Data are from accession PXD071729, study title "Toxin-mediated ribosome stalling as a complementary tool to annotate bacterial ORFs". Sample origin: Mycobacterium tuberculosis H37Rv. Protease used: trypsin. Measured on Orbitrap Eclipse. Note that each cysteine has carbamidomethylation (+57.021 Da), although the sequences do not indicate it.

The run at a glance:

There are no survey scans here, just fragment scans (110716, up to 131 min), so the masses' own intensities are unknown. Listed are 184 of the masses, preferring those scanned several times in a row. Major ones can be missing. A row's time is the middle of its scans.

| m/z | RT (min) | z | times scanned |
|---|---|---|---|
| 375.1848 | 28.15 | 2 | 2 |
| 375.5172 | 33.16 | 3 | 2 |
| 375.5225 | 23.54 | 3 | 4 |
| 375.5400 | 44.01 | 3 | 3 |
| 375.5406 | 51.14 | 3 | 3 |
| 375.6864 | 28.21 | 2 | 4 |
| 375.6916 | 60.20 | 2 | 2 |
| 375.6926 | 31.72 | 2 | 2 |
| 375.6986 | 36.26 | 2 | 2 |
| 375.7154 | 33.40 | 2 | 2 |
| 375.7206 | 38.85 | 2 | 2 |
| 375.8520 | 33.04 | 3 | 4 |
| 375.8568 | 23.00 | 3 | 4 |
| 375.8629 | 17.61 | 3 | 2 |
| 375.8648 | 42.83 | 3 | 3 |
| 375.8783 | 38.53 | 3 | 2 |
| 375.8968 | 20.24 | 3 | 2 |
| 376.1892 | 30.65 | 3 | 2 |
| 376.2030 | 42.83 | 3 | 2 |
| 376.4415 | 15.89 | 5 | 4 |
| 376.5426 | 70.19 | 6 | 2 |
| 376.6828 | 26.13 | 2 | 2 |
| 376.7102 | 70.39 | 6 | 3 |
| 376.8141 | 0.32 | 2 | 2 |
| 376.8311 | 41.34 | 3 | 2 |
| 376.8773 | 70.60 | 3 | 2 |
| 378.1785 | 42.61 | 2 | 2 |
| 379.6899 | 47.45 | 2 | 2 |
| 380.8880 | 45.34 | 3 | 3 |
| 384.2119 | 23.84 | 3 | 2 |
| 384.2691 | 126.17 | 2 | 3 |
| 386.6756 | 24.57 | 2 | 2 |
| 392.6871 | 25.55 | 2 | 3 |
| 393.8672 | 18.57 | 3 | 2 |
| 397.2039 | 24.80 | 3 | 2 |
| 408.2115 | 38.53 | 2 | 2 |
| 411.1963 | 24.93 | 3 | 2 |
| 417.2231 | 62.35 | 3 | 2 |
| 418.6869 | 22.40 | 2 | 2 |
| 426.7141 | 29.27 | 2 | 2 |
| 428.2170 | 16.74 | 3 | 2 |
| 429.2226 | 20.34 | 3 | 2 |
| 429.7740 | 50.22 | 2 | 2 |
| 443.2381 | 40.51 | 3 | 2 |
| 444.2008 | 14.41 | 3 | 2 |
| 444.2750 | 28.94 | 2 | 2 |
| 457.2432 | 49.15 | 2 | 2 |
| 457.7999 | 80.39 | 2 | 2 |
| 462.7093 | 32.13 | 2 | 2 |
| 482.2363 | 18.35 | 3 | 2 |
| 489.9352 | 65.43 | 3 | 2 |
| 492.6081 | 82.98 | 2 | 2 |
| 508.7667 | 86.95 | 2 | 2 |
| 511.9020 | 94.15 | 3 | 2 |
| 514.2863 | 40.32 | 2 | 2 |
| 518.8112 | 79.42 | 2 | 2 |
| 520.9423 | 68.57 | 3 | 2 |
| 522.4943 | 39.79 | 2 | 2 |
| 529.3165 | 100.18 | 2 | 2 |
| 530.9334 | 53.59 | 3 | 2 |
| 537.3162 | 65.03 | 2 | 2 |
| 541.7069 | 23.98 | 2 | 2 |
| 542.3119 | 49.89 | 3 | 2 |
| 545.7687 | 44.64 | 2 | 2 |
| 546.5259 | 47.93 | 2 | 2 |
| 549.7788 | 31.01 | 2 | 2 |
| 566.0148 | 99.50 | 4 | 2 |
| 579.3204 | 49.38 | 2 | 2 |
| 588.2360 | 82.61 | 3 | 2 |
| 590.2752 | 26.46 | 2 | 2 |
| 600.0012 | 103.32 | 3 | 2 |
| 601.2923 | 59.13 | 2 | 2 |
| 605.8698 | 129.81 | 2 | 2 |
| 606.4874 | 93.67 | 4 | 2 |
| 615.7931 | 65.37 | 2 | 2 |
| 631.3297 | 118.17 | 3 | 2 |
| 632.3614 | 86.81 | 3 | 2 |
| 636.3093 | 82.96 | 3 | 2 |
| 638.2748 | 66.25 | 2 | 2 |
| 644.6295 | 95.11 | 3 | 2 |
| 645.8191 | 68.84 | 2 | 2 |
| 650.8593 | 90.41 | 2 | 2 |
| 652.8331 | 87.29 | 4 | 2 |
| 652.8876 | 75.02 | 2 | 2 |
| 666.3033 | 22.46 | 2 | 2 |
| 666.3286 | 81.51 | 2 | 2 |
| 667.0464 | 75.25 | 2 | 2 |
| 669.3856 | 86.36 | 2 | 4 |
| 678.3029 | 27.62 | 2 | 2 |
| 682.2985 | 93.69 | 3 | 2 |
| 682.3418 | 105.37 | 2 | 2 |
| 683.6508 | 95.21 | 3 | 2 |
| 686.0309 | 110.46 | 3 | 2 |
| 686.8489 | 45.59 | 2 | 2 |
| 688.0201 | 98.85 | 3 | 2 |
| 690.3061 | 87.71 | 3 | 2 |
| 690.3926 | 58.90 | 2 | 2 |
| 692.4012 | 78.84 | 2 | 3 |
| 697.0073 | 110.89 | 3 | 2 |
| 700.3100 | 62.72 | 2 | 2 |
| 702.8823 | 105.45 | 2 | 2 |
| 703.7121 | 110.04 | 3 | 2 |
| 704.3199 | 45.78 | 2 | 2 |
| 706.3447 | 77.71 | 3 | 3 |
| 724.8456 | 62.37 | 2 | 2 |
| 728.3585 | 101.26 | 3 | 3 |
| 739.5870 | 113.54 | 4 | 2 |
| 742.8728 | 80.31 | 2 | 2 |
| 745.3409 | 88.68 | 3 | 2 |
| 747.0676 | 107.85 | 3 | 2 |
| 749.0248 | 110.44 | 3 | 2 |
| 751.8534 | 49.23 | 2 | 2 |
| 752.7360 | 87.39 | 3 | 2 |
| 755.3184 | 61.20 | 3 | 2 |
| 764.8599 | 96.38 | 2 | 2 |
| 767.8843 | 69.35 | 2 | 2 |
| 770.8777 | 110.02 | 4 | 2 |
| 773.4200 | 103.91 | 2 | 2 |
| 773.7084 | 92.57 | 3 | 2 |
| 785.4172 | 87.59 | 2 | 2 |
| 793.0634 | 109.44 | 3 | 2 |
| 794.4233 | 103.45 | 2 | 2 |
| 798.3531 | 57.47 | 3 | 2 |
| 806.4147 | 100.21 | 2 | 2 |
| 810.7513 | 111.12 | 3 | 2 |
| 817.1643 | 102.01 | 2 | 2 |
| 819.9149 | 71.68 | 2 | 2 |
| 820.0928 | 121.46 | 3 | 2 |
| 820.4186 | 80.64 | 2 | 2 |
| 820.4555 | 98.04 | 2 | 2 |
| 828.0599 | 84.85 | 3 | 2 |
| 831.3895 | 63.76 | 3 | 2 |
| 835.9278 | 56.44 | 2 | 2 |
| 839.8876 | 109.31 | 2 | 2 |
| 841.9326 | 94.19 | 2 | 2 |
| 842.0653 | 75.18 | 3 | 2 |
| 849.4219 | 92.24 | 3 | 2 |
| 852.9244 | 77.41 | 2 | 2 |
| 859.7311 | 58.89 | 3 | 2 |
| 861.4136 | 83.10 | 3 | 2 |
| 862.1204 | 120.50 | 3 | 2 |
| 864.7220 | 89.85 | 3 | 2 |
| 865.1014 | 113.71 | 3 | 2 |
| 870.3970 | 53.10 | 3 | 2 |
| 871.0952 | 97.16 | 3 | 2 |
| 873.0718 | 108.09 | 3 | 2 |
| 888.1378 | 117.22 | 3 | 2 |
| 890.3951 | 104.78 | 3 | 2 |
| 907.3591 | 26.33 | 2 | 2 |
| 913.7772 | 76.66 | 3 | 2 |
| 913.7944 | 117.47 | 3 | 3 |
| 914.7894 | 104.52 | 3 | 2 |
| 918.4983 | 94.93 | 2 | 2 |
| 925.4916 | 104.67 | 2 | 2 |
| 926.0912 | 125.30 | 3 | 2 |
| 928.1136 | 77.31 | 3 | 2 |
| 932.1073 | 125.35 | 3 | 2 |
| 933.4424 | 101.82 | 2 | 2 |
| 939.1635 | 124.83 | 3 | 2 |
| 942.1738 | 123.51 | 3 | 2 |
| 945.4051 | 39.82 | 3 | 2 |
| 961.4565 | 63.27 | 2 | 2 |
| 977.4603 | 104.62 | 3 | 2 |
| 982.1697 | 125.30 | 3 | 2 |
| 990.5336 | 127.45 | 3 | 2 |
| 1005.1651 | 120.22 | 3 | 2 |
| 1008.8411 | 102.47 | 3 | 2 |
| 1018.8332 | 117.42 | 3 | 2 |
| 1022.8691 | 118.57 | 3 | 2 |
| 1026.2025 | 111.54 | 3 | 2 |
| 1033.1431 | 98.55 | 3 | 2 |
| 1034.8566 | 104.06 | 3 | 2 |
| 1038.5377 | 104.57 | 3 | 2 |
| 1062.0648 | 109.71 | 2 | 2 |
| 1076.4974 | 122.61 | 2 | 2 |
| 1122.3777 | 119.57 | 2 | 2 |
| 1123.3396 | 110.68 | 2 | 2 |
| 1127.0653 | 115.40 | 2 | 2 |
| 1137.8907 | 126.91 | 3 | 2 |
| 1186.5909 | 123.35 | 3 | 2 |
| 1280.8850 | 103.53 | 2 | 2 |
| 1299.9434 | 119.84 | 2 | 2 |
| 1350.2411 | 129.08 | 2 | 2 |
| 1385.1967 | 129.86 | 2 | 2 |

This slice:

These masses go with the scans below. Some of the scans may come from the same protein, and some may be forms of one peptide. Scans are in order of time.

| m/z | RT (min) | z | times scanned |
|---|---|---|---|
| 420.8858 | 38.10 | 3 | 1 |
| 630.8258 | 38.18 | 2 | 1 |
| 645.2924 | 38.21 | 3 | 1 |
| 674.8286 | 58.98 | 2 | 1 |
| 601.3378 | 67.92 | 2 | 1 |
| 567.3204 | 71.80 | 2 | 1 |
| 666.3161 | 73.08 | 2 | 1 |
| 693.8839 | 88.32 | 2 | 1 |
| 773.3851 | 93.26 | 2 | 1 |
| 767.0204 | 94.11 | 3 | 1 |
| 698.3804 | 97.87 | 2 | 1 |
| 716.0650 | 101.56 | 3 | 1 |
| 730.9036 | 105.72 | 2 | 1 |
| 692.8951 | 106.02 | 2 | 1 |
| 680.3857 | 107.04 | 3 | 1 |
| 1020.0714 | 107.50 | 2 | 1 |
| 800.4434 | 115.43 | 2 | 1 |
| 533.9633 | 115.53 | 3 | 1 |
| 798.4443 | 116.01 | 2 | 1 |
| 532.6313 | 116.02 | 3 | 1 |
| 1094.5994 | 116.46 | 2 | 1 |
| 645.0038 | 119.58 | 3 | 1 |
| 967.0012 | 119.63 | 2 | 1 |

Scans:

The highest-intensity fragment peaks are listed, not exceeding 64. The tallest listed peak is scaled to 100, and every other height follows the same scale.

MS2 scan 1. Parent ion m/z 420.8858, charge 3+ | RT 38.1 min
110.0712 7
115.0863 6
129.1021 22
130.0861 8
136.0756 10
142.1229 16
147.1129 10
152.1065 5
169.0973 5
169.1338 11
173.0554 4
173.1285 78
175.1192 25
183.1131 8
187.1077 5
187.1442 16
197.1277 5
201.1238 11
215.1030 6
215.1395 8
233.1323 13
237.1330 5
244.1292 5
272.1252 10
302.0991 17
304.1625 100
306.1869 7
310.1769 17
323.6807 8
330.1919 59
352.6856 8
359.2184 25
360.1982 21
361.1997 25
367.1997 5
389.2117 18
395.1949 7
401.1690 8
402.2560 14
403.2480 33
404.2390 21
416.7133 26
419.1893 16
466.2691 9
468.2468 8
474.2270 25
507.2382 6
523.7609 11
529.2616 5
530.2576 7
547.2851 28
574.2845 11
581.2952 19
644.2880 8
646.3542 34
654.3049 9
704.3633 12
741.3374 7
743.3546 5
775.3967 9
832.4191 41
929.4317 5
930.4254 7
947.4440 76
Sequences that fit:
1. ITVDGEVKDER (confidence 99%)
From: Siderophore export accessory protein MmpS5 (mmpS5, P9WJS7)
Annotation: y2 (304.1625) | int(TV-CO) (173.1285) | y8 (947.4440) | y7 (832.4191) | y5 (646.3542) | y4 (547.2851) | y7 2+ (416.7133) | y8 2+ (474.2270) | y1 (175.1192) | int(DGE) (302.0991) | y3 (419.1893) | a2 (187.1442) | y9 2+ (523.7609) | int(TV) (201.1238) | y10 2+ (574.2845) | int(VDG) (272.1252) | y6 (775.3967) | int(VDGE) (401.1690) | b2 (215.1395) | y5 2+ (323.6807) | int(TV-H2O) (183.1131) | b5-H2O (468.2468) | y8-NH3 (930.4254) | y4-NH3 (530.2576) | int(VD) (215.1030) | b2-H2O (197.1277) | int(VD-CO) (187.1077) | y8-H2O (929.4317) | int(KD) (244.1292) | int(DG) (173.0554)

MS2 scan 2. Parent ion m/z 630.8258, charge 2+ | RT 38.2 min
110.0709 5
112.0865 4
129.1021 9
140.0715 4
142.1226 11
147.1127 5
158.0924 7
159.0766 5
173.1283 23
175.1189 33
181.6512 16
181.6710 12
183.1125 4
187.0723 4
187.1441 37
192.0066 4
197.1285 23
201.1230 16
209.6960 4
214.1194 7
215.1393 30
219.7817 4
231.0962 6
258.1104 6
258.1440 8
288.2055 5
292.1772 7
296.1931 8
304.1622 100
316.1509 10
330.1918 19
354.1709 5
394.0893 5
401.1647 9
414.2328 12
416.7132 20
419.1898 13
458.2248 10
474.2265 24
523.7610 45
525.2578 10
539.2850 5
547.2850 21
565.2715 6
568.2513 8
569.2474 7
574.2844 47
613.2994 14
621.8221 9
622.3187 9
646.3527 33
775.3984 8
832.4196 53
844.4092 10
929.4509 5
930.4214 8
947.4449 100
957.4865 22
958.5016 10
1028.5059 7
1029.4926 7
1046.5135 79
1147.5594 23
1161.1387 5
Same neutral mass as scan 1, in a different charge state and at about the same time. Shared peaks include that scan's y5, y6, y7, y7 2+, y8, y8 2+, y9 2+ and y10 2+.
Sequences that fit:
1. ITVDGEVKDER (confidence 99%)
From: Siderophore export accessory protein MmpS5 (mmpS5, P9WJS7)
Annotation: y8 (947.4449) | y2 (304.1622) | y9 (1046.5135) | y7 (832.4196) | y10 2+ (574.2844) | y9 2+ (523.7610) | a2 (187.1441) | y5 (646.3527) | y1 (175.1189) | b2 (215.1393) | y8 2+ (474.2265) | b2-H2O (197.1285) | y10 (1147.5594) | int(TV-CO) (173.1283) | b9 (957.4865) | y4 (547.2850) | y7 2+ (416.7132) | int(TV) (201.1230) | y3 (419.1898) | int(GEVK) (414.2328) | int(TVD) (316.1509) | p-NH3 2+ (622.3187) | p-H2O 2+ (621.8221) | int(VDGE) (401.1647) | y6 (775.3984) | y8-NH3 (930.4214) | y1-NH3 (158.0924) | y9-H2O (1028.5059) | y9-NH3 (1029.4926) | int(GE-CO) (159.0766) | immonium R-NH3 (112.0865) | int(TV-H2O) (183.1125) | int(GE) (187.0723)

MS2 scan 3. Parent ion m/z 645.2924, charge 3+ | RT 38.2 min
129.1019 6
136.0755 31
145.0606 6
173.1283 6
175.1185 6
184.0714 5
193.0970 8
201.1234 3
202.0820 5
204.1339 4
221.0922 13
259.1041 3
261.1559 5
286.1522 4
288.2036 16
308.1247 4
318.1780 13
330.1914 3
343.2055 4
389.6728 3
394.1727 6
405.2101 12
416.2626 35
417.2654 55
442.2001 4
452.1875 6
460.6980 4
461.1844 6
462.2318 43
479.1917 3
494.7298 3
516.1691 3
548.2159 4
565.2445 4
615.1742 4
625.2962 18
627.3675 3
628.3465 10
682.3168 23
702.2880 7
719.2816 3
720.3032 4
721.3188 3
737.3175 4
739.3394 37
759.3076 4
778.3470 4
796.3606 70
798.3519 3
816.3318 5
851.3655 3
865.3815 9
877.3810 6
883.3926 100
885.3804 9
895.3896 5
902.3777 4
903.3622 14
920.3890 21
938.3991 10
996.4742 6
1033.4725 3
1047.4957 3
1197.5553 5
Sequences that fit: no reliable match

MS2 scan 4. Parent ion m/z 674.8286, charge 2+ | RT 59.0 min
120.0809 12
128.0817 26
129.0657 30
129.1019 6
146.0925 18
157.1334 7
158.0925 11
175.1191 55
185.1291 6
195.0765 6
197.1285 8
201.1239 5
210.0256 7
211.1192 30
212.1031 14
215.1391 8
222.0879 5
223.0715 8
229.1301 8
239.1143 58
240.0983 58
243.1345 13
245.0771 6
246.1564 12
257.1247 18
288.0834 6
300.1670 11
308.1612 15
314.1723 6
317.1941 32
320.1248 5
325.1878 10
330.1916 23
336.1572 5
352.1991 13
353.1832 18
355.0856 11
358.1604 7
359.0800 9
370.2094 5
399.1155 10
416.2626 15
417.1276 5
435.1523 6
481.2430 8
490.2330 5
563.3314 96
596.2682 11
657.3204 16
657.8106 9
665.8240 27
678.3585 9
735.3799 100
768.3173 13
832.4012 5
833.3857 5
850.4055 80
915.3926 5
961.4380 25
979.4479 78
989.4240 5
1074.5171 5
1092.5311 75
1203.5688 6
Sequences that fit:
1. QQLEDGDFVAAR (confidence 99%)
From: Uncharacterized protein Rv1324 (Rv1324, P9WG61)
Annotation: y7 (735.3799) | y5 (563.3314) | y8 (850.4055) | y9 (979.4479) | y10 (1092.5311) | b2-NH3 (240.0983) | b2-H2O (239.1143) | y1 (175.1191) | y3 (317.1941) | p-H2O 2+ (665.8240) | y9-H2O (961.4380) | b3-NH3 (353.1832) | b2 (257.1247) | y4 (416.2626) | b3-H2O (352.1991) | int(LE) (243.1345) | b7-H2O (768.3173) | immonium F (120.0809) | y2 (246.1564) | y3-NH3 (300.1670) | y1-NH3 (158.0925) | b5-H2O (596.2682) | y6 (678.3585) | b4-H2O (481.2430) | a2 (229.1301) | int(LE-CO) (215.1391) | int(LED) (358.1604) | int(DGD) (288.0834) | int(DGDF) (435.1523) | y11-NH3 (1203.5688) | int(ED) (245.0771) | y8-H2O (832.4012) | int(EDGD) (417.1276) | b3 (370.2094) | int(GDF) (320.1248) | b8-H2O (915.3926) | y8-NH3 (833.3857) | y9 2+ (490.2330) | y10-H2O (1074.5171)

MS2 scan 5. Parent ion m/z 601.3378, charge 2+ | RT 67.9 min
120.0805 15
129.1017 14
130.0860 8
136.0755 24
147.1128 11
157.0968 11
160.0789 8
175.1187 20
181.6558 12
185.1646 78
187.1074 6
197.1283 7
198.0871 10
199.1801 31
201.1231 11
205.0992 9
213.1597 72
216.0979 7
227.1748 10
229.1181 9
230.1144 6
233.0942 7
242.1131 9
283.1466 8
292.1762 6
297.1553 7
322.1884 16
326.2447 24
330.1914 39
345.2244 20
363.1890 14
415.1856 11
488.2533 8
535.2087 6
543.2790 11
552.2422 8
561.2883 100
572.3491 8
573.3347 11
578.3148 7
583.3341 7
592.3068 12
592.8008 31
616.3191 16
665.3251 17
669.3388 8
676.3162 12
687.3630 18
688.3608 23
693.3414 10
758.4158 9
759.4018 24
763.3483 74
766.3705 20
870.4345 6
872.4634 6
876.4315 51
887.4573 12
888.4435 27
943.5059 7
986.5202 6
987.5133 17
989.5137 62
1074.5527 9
Sequences that fit: no reliable match

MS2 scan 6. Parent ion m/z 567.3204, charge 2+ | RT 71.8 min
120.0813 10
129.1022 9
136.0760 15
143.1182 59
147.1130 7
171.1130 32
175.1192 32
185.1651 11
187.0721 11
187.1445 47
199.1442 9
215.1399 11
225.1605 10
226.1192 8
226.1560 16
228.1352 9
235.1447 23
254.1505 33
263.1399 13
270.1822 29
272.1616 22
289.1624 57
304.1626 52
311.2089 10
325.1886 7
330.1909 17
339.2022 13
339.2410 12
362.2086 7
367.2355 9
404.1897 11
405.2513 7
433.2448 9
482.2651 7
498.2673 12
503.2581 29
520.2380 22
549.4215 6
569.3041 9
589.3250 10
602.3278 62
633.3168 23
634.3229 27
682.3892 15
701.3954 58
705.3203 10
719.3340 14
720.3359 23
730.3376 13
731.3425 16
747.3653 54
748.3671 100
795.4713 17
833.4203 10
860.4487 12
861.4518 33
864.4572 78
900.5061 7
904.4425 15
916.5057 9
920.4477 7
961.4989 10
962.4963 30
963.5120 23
Sequences that fit:
1. GLVYVVVDNR (confidence 99%)
From: Bifunctional oligoribonuclease and PAP phosphatase NrnA (nrnA, P71615)
Annotation: y7 (864.4572) | y5 (602.3278) | a2 (143.1182) | y6 (701.3954) | y2 (289.1624) | y1 (175.1192) | b2 (171.1130) | y4 (503.2581) | b3 (270.1822) | immonium Y (136.0760) | y3 (404.1897) | b4 (433.2448) | a4 (405.2513) | int(VYV) (362.2086) | y8 2+ (482.2651)
Probably mixed in: GLTINLTDER (2+, m/z 566.30): b3 (272.1616) | y2 (304.1626) | y4 (520.2380) | y5 (633.3168) | y6 (747.3653) | y7 (860.4487) | y8 (961.4989)

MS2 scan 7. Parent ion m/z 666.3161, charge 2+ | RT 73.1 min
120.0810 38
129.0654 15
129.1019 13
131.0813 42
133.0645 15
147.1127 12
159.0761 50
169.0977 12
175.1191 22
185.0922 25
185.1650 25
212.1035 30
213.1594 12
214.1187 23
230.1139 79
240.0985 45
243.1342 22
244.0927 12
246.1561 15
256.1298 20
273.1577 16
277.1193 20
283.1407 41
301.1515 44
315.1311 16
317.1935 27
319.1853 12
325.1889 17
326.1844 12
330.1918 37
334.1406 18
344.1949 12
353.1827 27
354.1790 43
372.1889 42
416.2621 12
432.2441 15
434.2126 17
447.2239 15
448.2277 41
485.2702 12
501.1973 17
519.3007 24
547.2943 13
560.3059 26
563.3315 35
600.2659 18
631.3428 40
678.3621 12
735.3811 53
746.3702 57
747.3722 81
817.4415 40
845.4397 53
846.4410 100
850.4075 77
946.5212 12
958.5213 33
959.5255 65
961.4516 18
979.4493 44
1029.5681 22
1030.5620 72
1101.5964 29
Against scan 4, this peptide measures about 17.03 Da lighter. Recurring here: scan 4's y2, y3, y4, y5, y6, y7, y8 and y9. Moved by the same mass: scan 4's b2 to 240.0985, b3 to 353.1827.
Sequences that fit:
1. [Gln->pyro-Glu]-QQLEDGDFVAAR (confidence 99%)
From: Uncharacterized protein Rv1324 (Rv1324, P9WG61)
Annotation: y8 (850.4075) | y7 (735.3811) | b2 (240.0985) | y9 (979.4493) | immonium F (120.0810) | y5 (563.3315) | a2 (212.1035) | b3 (353.1827) | y3 (317.1935) | y1 (175.1191) | a3 (325.1889) | y2 (246.1561) | y6 (678.3621) | y4 (416.2621)
Probably mixed in: SAAAALVDAGADAVK (2+, m/z 665.35): y1 (147.1127) | b2 (159.0761) | b3 (230.1139) | b4 (301.1515) | b5 (372.1889) | y4 (432.2441) | b6 (485.2702) | y6 (560.3059) | y7 (631.3428) | y8 (746.3702) | y9 (845.4397) | y10 (958.5213)

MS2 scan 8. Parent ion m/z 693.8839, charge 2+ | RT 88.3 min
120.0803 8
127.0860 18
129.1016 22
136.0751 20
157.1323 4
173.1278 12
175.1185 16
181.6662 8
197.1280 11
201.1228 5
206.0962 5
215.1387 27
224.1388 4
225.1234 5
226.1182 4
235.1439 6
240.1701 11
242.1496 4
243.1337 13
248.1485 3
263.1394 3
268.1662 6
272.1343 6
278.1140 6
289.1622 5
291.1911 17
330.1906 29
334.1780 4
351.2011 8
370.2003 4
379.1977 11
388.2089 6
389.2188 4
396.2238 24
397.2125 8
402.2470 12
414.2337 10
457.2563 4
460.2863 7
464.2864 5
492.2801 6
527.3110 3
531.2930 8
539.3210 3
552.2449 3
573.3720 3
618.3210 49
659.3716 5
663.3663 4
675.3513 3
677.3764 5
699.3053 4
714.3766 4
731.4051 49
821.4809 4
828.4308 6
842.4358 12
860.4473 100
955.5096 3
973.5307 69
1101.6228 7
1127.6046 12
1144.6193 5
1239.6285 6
Sequences that fit:
1. EIK[Carbamyl]IEISELNR (confidence 90%)
From: Keratin, type II cytoskeletal 2 epidermal (KRT2, P35908, Homo sapiens) (or a close relative), a common contaminant
Annotation: y7 (860.4473) | y8 (973.5307) | y5 (618.3210) | y6 (731.4051) | a2 (215.1387) | b3-H2O (396.2238) | y1 (175.1185) | b2 (243.1337) | int(IS-CO) (173.1278) | y3 (402.2470) | y7-H2O (842.4358) | y9-NH3 (1127.6046) | b3 (414.2337) | b3-NH3 (397.2125) | y4 (531.2930) | y2-NH3 (272.1343) | y9 (1144.6193) | y2 (289.1622) | b2-H2O (225.1234) | int(IS) (201.1228) | y6-NH3 (714.3766) | y8-H2O (955.5096)

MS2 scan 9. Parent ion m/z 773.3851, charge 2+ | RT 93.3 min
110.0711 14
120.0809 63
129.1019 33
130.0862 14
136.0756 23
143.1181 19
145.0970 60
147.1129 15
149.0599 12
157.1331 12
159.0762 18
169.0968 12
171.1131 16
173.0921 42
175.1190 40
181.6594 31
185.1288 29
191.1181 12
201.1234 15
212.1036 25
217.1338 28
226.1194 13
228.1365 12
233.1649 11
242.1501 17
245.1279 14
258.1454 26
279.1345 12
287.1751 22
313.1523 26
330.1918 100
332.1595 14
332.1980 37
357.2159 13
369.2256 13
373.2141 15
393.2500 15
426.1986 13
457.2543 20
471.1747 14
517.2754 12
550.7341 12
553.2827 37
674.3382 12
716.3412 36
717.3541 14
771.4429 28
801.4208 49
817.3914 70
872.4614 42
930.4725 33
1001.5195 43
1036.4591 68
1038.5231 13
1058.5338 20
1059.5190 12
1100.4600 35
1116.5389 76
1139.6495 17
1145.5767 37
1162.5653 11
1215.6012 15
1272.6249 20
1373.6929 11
Sequences that fit:
1. TATGVDALTYCFVK (confidence 99%)
From: Siderophore export accessory protein MmpS5 (mmpS5, P9WJS7)
Annotation: y9 (1116.5389) | y6 (817.3914) | immonium F (120.0809) | a2 (145.0970) | y8 (1001.5195) | b2 (173.0921) | y4 (553.2827) | y5 (716.3412) | y7 (930.4725) | y1-H2O (129.1019) | b4-H2O (313.1523) | int(TGV) (258.1454) | immonium Y (136.0756) | y11 (1272.6249) | y1 (147.1129) | y3 (393.2500) | y10 (1215.6012) | y1-NH3 (130.0862) | y12 (1373.6929)
Probably mixed in: GVPFSWAGGGISGPTR (2+, m/z 773.39): y1 (175.1190) | y5 (517.2754) | y9 (801.4208) | y10 (872.4614) | y11 (1058.5338) | y12 (1145.5767)

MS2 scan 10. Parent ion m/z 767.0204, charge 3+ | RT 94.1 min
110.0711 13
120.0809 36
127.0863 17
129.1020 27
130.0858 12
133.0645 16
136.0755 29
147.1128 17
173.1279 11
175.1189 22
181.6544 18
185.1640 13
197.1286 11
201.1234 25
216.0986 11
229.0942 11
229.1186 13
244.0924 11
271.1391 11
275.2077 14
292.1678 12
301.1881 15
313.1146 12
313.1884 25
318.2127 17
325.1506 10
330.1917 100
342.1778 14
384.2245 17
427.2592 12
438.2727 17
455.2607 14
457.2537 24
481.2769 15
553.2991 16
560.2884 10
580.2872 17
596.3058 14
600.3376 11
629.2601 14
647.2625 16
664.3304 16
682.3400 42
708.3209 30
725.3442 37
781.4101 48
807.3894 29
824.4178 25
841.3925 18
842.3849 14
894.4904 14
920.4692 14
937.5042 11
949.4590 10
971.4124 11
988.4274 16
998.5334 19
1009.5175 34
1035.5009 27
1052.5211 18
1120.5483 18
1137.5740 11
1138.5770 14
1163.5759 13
Sequences that fit:
1. TSQNSELNNMQDLVEDYK[Carbamyl]K (confidence 75%)
2. [Carbamyl]-TSQNSELNNMQDLVEDYKK (confidence 5%)
3. something else (confidence 20%)
From: Keratin, type II cytoskeletal 2 epidermal (KRT2, P35908, Homo sapiens) (or a close relative), a common contaminant, if the peptide is right
Annotation, assuming the first: y5 (725.3442) | y5-NH3 (708.3209) | y6-NH3 (807.3894) | immonium Y (136.0755) | y1-H2O (129.1020) | y8-NH3 (1035.5009) | y6 (824.4178) | y8 (1052.5211) | y1 (147.1128) | y2 (318.2127) | b9 (988.4274) | b6 (647.2625) | y2-NH3 (301.1881) | y3 (481.2769) | y4 (596.3058) | int(LNN) (342.1778) | b6-H2O (629.2601) | y7-NH3 (920.4692) | y9-NH3 (1163.5759) | y1-NH3 (130.0858) | y7 (937.5042) | b9-NH3 (971.4124)

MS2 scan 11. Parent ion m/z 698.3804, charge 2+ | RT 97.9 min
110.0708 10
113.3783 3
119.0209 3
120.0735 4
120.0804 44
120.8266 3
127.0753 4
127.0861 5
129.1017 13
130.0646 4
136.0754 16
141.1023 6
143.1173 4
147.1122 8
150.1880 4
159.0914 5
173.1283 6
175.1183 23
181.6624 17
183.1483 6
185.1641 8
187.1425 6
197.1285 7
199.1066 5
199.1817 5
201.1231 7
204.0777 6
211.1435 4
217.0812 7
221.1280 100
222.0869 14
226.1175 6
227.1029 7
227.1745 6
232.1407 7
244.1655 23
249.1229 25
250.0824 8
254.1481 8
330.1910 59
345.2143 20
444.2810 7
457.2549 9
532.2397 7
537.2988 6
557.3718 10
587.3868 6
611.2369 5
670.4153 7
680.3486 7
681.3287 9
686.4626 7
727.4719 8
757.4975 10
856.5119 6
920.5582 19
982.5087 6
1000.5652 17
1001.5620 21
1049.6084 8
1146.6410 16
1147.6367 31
Sequences that fit:
1. TFFGSEGILVTPK (confidence 99%)
From: Siderophore export accessory protein MmpS5 (mmpS5, P9WJS7)
Annotation: a2 (221.1280) | immonium F (120.0804) | y11 (1147.6367) | b2 (249.1229) | y2 (244.1655) | y10 M+1 (1001.5620) | y3 (345.2143) | y10 (1000.5652) | y1-H2O (129.1017) | y5 (557.3718) | y7 (727.4719) | y1 (147.1122) | y4 (444.2810) | y8 (856.5119)

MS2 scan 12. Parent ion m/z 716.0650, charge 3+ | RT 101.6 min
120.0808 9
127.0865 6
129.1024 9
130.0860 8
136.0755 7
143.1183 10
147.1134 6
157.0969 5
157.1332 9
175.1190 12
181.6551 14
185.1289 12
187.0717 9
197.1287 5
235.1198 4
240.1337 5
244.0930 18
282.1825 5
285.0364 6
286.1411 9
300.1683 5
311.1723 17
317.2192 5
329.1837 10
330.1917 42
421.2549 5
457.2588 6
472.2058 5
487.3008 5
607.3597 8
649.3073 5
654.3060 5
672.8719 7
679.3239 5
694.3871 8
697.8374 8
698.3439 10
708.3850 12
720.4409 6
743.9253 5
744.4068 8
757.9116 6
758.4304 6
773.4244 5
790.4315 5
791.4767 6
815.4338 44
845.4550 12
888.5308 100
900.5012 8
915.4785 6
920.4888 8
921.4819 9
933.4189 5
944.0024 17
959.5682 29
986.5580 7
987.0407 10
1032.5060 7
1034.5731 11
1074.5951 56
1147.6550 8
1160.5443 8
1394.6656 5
Sequences that fit:
1. [Acetyl]-TRPRPPLGPAMAGAVDLSGIK (confidence 90%)
From: Uncharacterized protein Rv1324 (Rv1324, P9WG61)
Annotation: b16 2+ (815.4338) | b19 2+ (944.0024) | b14 2+ (708.3850) | y1-H2O (129.1024) | b8-NH3 (900.5012) | y1-NH3 (130.0860) | b13 2+ (672.8719) | y1 (147.1134) | y10-NH3 2+ (457.2588) | y3 (317.2192) | b2 (300.1683)
Probably mixed in: ADGIDAPALFLTAR (2+, m/z 715.89): y1 (175.1190) | b2 (187.0717) | b3 (244.0930) | b5 (472.2058) | y5 (607.3597) | y6 (720.4409) | y7 (791.4767) | y8 (888.5308) | y9 (959.5682) | y10 (1074.5951)

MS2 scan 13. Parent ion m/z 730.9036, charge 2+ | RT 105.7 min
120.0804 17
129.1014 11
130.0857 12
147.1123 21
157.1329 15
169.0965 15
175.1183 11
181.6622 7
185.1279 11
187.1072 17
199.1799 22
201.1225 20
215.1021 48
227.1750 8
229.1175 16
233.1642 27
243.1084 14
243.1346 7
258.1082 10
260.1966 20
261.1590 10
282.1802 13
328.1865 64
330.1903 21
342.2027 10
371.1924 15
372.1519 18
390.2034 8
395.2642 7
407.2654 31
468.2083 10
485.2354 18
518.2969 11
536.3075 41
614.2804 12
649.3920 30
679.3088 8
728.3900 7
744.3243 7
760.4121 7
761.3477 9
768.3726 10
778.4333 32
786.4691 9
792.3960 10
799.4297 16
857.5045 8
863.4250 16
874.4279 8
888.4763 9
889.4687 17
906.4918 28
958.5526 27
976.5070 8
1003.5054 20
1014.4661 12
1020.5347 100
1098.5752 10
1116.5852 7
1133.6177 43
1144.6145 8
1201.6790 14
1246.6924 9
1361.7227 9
Sequences that fit:
1. VDLLNQEIEFLK (confidence 99%)
From: Keratin, type II cytoskeletal 2 epidermal (KRT2, P35908, Homo sapiens) (or a close relative), a common contaminant
Annotation: y8 (1020.5347) | b3 (328.1865) | b2 (215.1021) | y9 (1133.6177) | y4 (536.3075) | y6 (778.4333) | y3 (407.2654) | y5 (649.3920) | y7 (906.4918) | int(LL-CO) (199.1799) | y1 (147.1123) | int(DL-CO) (201.1225) | y2 (260.1966) | y8-NH3 (1003.5054) | int(LNQE) (485.2354) | int(NQE) (372.1519) | a2 (187.1072) | immonium F (120.0804) | y7-NH3 (889.4687) | int(DL) (229.1175) | int(QEI) (371.1924) | int(NQ) (243.1084) | y1-NH3 (130.0857) | y1-H2O (129.1014) | y4-H2O (518.2969) | int(DLL) (342.2027) | int(QE) (258.1082) | y10 (1246.6924) | y11 (1361.7227) | y7-H2O (888.4763) | int(IEF) (390.2034) | int(LL) (227.1750) | y9-NH3 (1116.5852) | int(EI) (243.1346)
Probably mixed in: LFGSVTAADVVAAIK (2+, m/z 731.42): b2 (261.1590) | y8 (786.4691) | y9 (857.5045) | y10 (958.5526) | y13 (1201.6790)

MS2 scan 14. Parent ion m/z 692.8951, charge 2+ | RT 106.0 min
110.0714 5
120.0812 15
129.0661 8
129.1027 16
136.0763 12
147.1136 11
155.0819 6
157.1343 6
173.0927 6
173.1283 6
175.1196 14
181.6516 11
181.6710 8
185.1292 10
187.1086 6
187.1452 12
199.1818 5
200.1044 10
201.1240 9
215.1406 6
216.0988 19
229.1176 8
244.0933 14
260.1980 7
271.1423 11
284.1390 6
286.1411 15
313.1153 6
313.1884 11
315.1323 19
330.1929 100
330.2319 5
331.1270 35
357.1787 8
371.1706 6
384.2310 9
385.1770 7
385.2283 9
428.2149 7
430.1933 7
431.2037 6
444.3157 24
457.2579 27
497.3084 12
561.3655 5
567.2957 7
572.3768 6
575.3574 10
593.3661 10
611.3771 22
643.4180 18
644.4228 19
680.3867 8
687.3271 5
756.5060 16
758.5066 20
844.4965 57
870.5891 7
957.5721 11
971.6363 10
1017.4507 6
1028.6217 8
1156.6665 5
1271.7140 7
Sequences that fit:
1. IDGAALPWSLTLK (confidence 99%)
From: Siderophore export accessory protein MmpS5 (mmpS5, P9WJS7)
Annotation: y7 (844.4965) | y1-H2O (129.1027) | b3 (286.1411) | y8 (957.5721) | y1 (147.1136) | a2 (201.1240) | y9 (1028.6217) | b2 (229.1176) | b4 (357.1787) | b5 (428.2149) | y2 (260.1980) | y12 (1271.7140) | y11 (1156.6665) | y5 (561.3655)
Probably mixed in: TNDVAGDGTTTATILAQALIK (3+, m/z 692.04): b2 (216.0988) | b3 (331.1270) | b4 (430.1933) | y5 (572.3768) | y6 (643.4180) | y7 (756.5060)

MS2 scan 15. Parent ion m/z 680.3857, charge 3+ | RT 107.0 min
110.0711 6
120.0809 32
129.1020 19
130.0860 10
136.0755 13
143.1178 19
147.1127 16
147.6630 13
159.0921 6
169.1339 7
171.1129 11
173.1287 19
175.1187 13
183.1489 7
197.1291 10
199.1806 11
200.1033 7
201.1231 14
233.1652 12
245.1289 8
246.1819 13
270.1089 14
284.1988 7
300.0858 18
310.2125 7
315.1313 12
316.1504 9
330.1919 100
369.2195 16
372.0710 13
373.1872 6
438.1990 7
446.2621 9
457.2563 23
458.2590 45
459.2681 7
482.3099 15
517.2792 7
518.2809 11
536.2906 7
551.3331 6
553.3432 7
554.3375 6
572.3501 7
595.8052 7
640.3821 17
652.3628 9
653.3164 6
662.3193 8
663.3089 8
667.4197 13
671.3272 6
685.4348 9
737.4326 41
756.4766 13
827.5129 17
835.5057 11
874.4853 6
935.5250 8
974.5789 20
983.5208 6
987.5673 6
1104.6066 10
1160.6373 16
Sequences that fit:
1. FPLPVIPAPGDPTPSAPPLR (confidence 99%)
From: ESX-3 secretion system protein EccD3 (eccD3, P9WNQ3)
Annotation: y7 (737.4326) | immonium F (120.0809) | y6 (640.3821) | y7 2+ (369.2195) | y4 (482.3099) | int(PGD) (270.1089) | y1 (175.1187) | b6 (667.4197) | b8 (835.5057) | b11 (1104.6066) | y9 (935.5250) | b2 (245.1289) | int(PAPGD) (438.1990) | y5 (553.3432) | y9-H2O 2+ (459.2681) | y10-NH3 2+ (517.2792) | int(LPV) (310.2125) | b5 (554.3375)
Probably mixed in: AQDAFAALLANVR (2+, m/z 680.37): b2 (200.1033) | b3 (315.1313) | y5 (572.3501) | y6 (685.4348) | y7 (756.4766) | y8 (827.5129) | y9 (974.5789) | y11 (1160.6373)

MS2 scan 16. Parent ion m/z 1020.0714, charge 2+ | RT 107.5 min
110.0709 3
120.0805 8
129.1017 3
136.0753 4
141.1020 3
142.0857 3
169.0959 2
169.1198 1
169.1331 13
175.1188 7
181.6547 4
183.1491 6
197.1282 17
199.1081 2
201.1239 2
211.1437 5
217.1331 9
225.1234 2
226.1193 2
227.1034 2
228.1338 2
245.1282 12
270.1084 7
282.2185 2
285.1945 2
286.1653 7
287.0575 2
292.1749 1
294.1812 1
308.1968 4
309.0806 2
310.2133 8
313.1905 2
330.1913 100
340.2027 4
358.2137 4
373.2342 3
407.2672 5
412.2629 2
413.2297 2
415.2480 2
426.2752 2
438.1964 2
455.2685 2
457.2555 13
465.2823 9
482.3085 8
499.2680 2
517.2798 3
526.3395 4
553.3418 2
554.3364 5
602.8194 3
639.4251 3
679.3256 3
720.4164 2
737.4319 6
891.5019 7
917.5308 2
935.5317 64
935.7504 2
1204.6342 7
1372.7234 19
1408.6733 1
Same neutral mass as scan 15, at another charge and at about the same time. The peaks in common include scan 15's b2, b5, y1, y4, y5, y7 and y9.
Sequences that fit:
1. FPLPVIPAPGDPTPSAPPLR (confidence 99%)
From: ESX-3 secretion system protein EccD3 (eccD3, P9WNQ3)
Annotation: y9 (935.5317) | y14 (1372.7234) | b2 (245.1282) | a2 (217.1331) | y4-NH3 (465.2823) | immonium F (120.0805) | y4 (482.3085) | int(LPV) (310.2133) | y1 (175.1188) | int(PGD) (270.1084) | y12 (1204.6342) | y7 (737.4319) | int(PLPV) (407.2672) | b5 (554.3364) | a5 (526.3395) | b3 (358.2137) | b3-H2O (340.2027) | int(PLP) (308.1968) | y12 2+ (602.8194) | y9-H2O (917.5308) | y5 (553.3418) | int(PAPGD) (438.1964) | int(APG) (226.1193) | b4 (455.2685)

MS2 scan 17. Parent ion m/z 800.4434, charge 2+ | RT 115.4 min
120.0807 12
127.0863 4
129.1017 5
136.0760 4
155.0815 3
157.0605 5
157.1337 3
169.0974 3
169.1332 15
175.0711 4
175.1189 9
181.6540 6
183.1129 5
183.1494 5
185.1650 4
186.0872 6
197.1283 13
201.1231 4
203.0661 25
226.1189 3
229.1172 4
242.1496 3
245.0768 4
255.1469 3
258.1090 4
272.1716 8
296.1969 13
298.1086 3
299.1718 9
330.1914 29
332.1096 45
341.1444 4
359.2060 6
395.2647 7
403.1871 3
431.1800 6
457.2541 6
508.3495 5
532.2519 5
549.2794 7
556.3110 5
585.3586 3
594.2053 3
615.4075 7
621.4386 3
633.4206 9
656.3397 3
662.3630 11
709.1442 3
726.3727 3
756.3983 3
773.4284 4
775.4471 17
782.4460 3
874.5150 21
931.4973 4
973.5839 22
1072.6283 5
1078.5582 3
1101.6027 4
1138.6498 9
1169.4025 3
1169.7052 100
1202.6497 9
Sequences that fit:
1. SDEVPVVVLLW[Trp->Kynurenin]SPR (confidence 90%)
From: Uncharacterized protein Rv1324 (Rv1324, P9WG61)
Annotation: y10 (1169.7052) | b3 (332.1096) | b2 (203.0661) | y8 (973.5839) | y7 (874.5150) | y6 (775.4471) | int(VP-CO) (169.1332) | int(VP) (197.1283) | int(VPV) (296.1969) | y5 (662.3630) | y1 (175.1189) | y2 (272.1716) | y4 (549.2794) | int(VPVV) (395.2647) | y3 (359.2060) | b4 (431.1800) | int(PVVVL) (508.3495) | y4-NH3 (532.2519) | int(DE) (245.0768) | int(EV-CO) (201.1231) | a2 (175.0711) | int(EV) (229.1172) | y10 2+ (585.3586) | y2-NH3 (255.1469) | b7 (726.3727) | int(PVVVLL) (621.4386)

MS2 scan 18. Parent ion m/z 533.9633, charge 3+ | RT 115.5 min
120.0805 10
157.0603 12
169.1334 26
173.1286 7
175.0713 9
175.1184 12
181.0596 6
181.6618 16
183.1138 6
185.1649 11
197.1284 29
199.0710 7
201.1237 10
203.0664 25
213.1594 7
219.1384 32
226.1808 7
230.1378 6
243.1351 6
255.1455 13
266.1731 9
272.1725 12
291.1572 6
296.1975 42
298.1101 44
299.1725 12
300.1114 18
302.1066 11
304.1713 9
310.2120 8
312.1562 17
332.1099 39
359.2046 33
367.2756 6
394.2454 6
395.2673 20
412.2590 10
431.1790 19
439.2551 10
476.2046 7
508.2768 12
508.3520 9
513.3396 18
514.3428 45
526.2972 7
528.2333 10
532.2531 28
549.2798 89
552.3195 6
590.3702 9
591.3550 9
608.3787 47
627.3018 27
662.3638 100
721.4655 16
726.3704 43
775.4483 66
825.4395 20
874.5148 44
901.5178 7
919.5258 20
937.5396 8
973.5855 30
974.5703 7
Same neutral mass as scan 17, in a different charge state and at about the same time. Shared peaks include scan 17's y1, y2, y3, y4, y5, y6, y7 and y8.
Sequences that fit:
1. SDEVPVVVLLW[Trp->Kynurenin]SPR (confidence 90%)
From: Uncharacterized protein Rv1324 (Rv1324, P9WG61)
Annotation: y5 (662.3638) | y4 (549.2798) | y6 (775.4483) | y7 (874.5148) | b7 (726.3704) | int(VPV) (296.1975) | b3 (332.1099) | y3 (359.2046) | y8 (973.5855) | int(VP) (197.1284) | y4-NH3 (532.2531) | b6 (627.3018) | int(VP-CO) (169.1334) | b2 (203.0664) | int(VPVV) (395.2673) | b8 (825.4395) | b4 (431.1790) | y2-NH3 (255.1455) | y2 (272.1725) | y1 (175.1184) | int(VL-CO) (185.1649) | b5 (528.2333) | a2 (175.0713) | int(PVVVL) (508.3520) | int(VL) (213.1594)

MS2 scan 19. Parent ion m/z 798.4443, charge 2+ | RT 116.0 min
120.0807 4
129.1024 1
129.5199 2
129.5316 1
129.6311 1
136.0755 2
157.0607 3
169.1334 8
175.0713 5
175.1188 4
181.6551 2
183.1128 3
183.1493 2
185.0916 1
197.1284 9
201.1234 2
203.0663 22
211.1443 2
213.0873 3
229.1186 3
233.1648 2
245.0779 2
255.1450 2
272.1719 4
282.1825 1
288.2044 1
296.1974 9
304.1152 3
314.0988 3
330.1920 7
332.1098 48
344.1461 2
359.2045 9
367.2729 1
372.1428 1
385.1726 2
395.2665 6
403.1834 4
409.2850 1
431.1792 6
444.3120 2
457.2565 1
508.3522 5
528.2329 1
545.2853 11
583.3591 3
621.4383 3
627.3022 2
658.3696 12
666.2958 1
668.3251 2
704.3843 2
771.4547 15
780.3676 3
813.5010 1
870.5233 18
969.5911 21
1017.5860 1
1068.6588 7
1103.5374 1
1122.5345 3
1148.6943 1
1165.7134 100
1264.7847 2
Compared with scan 18, this peptide measures about 3.99 Da lighter. Shared peaks include that scan's b2, b3, b4, b5, b6, y1, y2 and y3. Moved by the same mass: scan 18's y4 to 545.2853, y5 to 658.3696, y6 to 771.4547, y7 to 870.5233, y8 to 969.5911.
Sequences that fit:
1. SDEVPVVVLLWSPR (confidence 99%)
From: Uncharacterized protein Rv1324 (Rv1324, P9WG61)
Annotation: y10 (1165.7134) | b3 (332.1098) | b2 (203.0663) | y8 (969.5911) | y7 (870.5233) | y6 (771.4547) | y5 (658.3696) | y4 (545.2853) | int(VPV) (296.1974) | int(VP) (197.1284) | y3 (359.2045) | int(VP-CO) (169.1334) | y9 (1068.6588) | b4 (431.1792) | int(VPVV) (395.2665) | int(PVVVL) (508.3522) | a2 (175.0713) | y1 (175.1188) | y2 (272.1719) | a4 (403.1834) | int(EV) (229.1186) | a3 (304.1152) | y10 2+ (583.3591) | int(PVVVLL) (621.4383) | b3-H2O (314.0988) | int(EV-CO) (201.1234) | int(DEV) (344.1461) | y11 (1264.7847) | b6 (627.3022) | int(DE) (245.0779) | y2-NH3 (255.1450) | int(SP) (185.0916) | b5 (528.2329) | y10-NH3 (1148.6943)

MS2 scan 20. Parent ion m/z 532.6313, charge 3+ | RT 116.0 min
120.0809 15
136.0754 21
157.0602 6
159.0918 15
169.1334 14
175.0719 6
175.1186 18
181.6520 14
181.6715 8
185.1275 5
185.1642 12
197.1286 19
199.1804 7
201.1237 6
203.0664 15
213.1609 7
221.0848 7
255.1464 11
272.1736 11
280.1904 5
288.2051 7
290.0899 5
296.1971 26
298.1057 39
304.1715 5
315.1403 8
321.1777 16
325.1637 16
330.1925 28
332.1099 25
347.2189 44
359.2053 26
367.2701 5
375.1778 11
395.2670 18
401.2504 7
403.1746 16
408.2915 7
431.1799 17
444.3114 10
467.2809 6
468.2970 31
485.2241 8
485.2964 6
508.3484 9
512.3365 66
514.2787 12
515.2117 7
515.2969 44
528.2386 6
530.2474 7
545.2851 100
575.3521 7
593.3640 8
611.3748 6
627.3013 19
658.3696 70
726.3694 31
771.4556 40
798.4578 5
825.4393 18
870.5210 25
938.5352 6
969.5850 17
The same neutral mass as scan 19, at another charge and at about the same time. Shared peaks include that scan's y1, y2, y3, y4, y5, y6, y7 and y8.
Sequences that fit:
1. SDEVPVVVLLWSPR (confidence 99%)
From: Uncharacterized protein Rv1324 (Rv1324, P9WG61)
Annotation: y4 (545.2851) | y5 (658.3696) | y6 (771.4556) | b7 (726.3694) | int(VPV) (296.1971) | y3 (359.2053) | y7 (870.5210) | b3 (332.1099) | b6 (627.3013) | int(VP) (197.1286) | b8 (825.4393) | int(VPVV) (395.2670) | y1 (175.1186) | y8 (969.5850) | b4 (431.1799) | y5-NH3 2+ (321.1777) | b2 (203.0664) | immonium W (159.0918) | int(VP-CO) (169.1334) | int(VL-CO) (185.1642) | y2 (272.1736) | y2-NH3 (255.1464) | int(PVVVL) (508.3484) | int(VL) (213.1609) | b5 (528.2386) | a2 (175.0719) | y8 2+ (485.2964) | b9 (938.5352)

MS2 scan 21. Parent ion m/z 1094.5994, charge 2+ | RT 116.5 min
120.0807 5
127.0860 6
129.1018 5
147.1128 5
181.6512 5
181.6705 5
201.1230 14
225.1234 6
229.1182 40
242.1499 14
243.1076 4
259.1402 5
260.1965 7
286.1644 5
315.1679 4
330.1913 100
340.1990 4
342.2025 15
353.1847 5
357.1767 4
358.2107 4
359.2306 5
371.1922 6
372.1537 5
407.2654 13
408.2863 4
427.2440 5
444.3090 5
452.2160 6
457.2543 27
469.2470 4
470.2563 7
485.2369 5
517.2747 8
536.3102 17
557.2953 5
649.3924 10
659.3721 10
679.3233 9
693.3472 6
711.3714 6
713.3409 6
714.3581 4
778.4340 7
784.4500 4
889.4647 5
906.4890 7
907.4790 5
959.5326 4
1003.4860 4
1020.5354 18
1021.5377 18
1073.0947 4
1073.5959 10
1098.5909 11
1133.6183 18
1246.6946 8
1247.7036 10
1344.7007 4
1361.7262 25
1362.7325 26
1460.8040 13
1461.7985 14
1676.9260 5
Compared with scan 13, this peptide measures about 727.39 Da heavier. Recurring here: that scan's y4, y5, y6, y7, y8, y9, y10 and y11.
Sequences that fit:
1. VELQSK[Carbamyl]VDLLNQEIEFLK (confidence 90%)
From: Keratin, type II cytoskeletal 2 epidermal (KRT2, P35908, Homo sapiens) (or a close relative), a common contaminant
Annotation: b2 (229.1182) | y11 M+1 (1362.7325) | y11 (1361.7262) | b17 2+ (1021.5377) | y8 (1020.5354) | y9 (1133.6183) | y4 (536.3102) | b3 (342.2025) | y12 M+1 (1461.7985) | a2 (201.1230) | int(LQ) (242.1499) | y3 (407.2654) | y12 (1460.8040) | y10 M+1 (1247.7036) | y5 (649.3924) | y10 (1246.6946) | y7 (906.4890) | y6 (778.4340) | y2 (260.1965) | b4 (470.2563) | b6-NH3 (711.3714) | int(ELQ) (371.1922) | int(ELQ-H2O) (353.1847) | y1-H2O (129.1018) | int(LNQE) (485.2369) | y1 (147.1128) | b5 (557.2953) | immonium F (120.0807) | y7-NH3 (889.4647) | int(SK[Carbamyl]) (259.1402) | int(NQE) (372.1537) | int(SK[Carbamyl]V-H2O) (340.1990) | y11-NH3 (1344.7007) | int(NQ) (243.1076) | int(SK[Carbamyl]V) (358.2107)

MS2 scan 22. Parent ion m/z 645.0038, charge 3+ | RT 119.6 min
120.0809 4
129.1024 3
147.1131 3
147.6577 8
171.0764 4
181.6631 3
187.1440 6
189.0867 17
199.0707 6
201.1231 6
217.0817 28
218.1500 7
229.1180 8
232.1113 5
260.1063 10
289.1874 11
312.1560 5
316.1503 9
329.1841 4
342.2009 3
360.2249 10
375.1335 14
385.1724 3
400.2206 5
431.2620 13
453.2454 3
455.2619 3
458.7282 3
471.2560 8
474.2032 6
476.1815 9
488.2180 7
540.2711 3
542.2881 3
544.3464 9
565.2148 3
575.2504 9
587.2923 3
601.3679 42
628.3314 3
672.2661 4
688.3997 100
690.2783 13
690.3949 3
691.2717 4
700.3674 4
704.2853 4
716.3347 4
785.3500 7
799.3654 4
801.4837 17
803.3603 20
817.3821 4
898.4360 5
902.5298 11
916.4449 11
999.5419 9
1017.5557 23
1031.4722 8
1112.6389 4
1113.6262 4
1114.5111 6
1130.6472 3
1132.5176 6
Sequences that fit:
1. SEVCVDLLDTLSGLAAAAK (confidence 99%)
From: Uncharacterized protein Rv1324 (Rv1324, P9WG61)
Annotation: y8 (688.3997) | y7 (601.3679) | b2 (217.0817) | y11 (1017.5557) | b7 (803.3603) | y9 (801.4837) | a2 (189.0867) | int(CVD) (375.1335) | b6 (690.2783) | y5 (431.2620) | y10 (902.5298) | y3 (289.1874) | b8 (916.4449) | y4 (360.2249) | int(VC) (260.1063) | y11-H2O (999.5419) | b4 (476.1815) | b3 (316.1503) | y6 (544.3464) | b5 (575.2504) | int(EV) (229.1180) | b9 (1031.4722) | b7-H2O (785.3500) | int(EVCV) (488.2180) | y2 (218.1500) | int(VCVD) (474.2032) | b10-H2O (1114.5111) | b10 (1132.5176) | b2-H2O (199.0707) | y2-NH3 (201.1231) | b8-H2O (898.4360) | int(VC-CO) (232.1113) | b6-H2O (672.2661) | y12-H2O (1112.6389) | y12-NH3 (1113.6262) | int(SGLA) (329.1841) | y12 (1130.6472) | y1 (147.1131) | int(DLL) (342.2009) | y1-H2O (129.1024)

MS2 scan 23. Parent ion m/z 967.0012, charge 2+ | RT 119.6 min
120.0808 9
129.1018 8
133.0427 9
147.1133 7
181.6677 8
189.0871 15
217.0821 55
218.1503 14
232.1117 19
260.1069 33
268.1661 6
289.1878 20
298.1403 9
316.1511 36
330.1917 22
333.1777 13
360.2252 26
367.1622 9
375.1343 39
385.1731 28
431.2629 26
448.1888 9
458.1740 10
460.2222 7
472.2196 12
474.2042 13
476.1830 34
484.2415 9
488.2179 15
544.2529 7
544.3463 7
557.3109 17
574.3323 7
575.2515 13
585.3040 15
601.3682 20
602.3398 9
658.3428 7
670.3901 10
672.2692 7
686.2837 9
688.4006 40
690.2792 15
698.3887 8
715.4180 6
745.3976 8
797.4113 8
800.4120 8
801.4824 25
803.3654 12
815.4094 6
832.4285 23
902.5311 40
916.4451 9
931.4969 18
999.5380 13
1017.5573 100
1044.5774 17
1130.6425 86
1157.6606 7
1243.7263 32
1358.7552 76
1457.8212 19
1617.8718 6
Same neutral mass as scan 22, at another charge and at about the same time. Shared peaks include that scan's y5, y6, y7, y8, y9, y10, y11 and y12.
Sequences that fit:
1. SEVCVDLLDTLSGLAAAAK (confidence 99%)
From: Uncharacterized protein Rv1324 (Rv1324, P9WG61)
Annotation: y11 (1017.5573) | y12 (1130.6425) | y14 (1358.7552) | b2 (217.0821) | y8 (688.4006) | y10 (902.5311) | int(CVD) (375.1343) | b3 (316.1511) | b4 (476.1830) | int(VC) (260.1069) | y13 (1243.7263) | y5 (431.2629) | y4 (360.2252) | y9 (801.4824) | y7 (601.3682) | y3 (289.1878) | int(VC-CO) (232.1117) | y15 (1457.8212) | y12-NH3 2+ (557.3109) | a2 (189.0871) | b6 (690.2792) | int(EVCV) (488.2179) | y2 (218.1503) | int(VCVD) (474.2042) | b5 (575.2515) | b7 (803.3654) | b4-H2O (458.1740) | y8-H2O (670.3901) | b8 (916.4451) | immonium C(cam) (133.0427) | a4 (448.1888) | b3-H2O (298.1403) | y1-H2O (129.1018) | b6-H2O (672.2692) | y1 (147.1133) | y6 (544.3463)
Probably mixed in: DNDELVGAVLCSAGDDLLLVSANGQSIR (3+, m/z 967.81): y7 (745.3976) | y8 (832.4285) | y9 (931.4969) | y10 (1044.5774) | y11 (1157.6606)

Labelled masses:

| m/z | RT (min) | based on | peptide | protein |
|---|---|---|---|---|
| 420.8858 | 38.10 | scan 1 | ITVDGEVKDER | mmpS5 |
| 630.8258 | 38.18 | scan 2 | ITVDGEVKDER | mmpS5 |
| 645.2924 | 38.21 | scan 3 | unknown | - |
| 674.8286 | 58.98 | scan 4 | QQLEDGDFVAAR | Rv1324 |
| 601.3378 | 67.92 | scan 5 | unknown | - |
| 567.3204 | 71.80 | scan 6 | GLVYVVVDNR | nrnA |
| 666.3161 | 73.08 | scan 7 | [Gln->pyro-Glu]-QQLEDGDFVAAR | Rv1324 |
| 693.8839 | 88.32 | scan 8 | EIK[Carbamyl]IEISELNR | KRT2 of Homo sapiens (or a close relative), a contaminant |
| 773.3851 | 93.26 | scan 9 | TATGVDALTYCFVK | mmpS5 |
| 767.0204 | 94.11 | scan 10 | TSQNSELNNMQDLVEDYK[Carbamyl]K (uncertain) | KRT2 of Homo sapiens (or a close relative), a contaminant, if the peptide is right |
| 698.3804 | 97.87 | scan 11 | TFFGSEGILVTPK | mmpS5 |
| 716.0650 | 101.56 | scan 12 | [Acetyl]-TRPRPPLGPAMAGAVDLSGIK | Rv1324 |
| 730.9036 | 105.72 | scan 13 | VDLLNQEIEFLK | KRT2 of Homo sapiens (or a close relative), a contaminant |
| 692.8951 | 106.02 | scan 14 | IDGAALPWSLTLK | mmpS5 |
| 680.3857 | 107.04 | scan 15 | FPLPVIPAPGDPTPSAPPLR | eccD3 |
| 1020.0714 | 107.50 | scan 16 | FPLPVIPAPGDPTPSAPPLR | eccD3 |
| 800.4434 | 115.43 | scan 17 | SDEVPVVVLLW[Trp->Kynurenin]SPR | Rv1324 |
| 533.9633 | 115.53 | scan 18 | SDEVPVVVLLW[Trp->Kynurenin]SPR | Rv1324 |
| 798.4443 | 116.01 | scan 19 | SDEVPVVVLLWSPR | Rv1324 |
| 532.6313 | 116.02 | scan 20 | SDEVPVVVLLWSPR | Rv1324 |
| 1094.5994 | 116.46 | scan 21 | VELQSK[Carbamyl]VDLLNQEIEFLK | KRT2 of Homo sapiens (or a close relative), a contaminant |
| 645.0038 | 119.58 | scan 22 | SEVCVDLLDTLSGLAAAAK | Rv1324 |
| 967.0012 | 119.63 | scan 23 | SEVCVDLLDTLSGLAAAAK | Rv1324 |

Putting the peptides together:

- Scans 1, 2, 9, 11 and 14: 4 peptides of Siderophore export accessory protein MmpS5 (mmpS5, P9WJS7). These scans cover residues 30-42, 81-93 and 116-140 of its 142 residues.
- Scans 4, 7, 12, 17, 18, 19, 20, 22 and 23: 4 peptides of Uncharacterized protein Rv1324 (Rv1324, P9WG61). These scans cover residues 2-22, 61-93 and 178-189 of its 304 residues.
- Scans 8, 13 and 21: 3 peptides of Keratin, type II cytoskeletal 2 epidermal (KRT2, P35908, Homo sapiens), a common contaminant. These scans cover residues 297-314 and 391-401 of its 639 residues. Scan 10 may belong here too.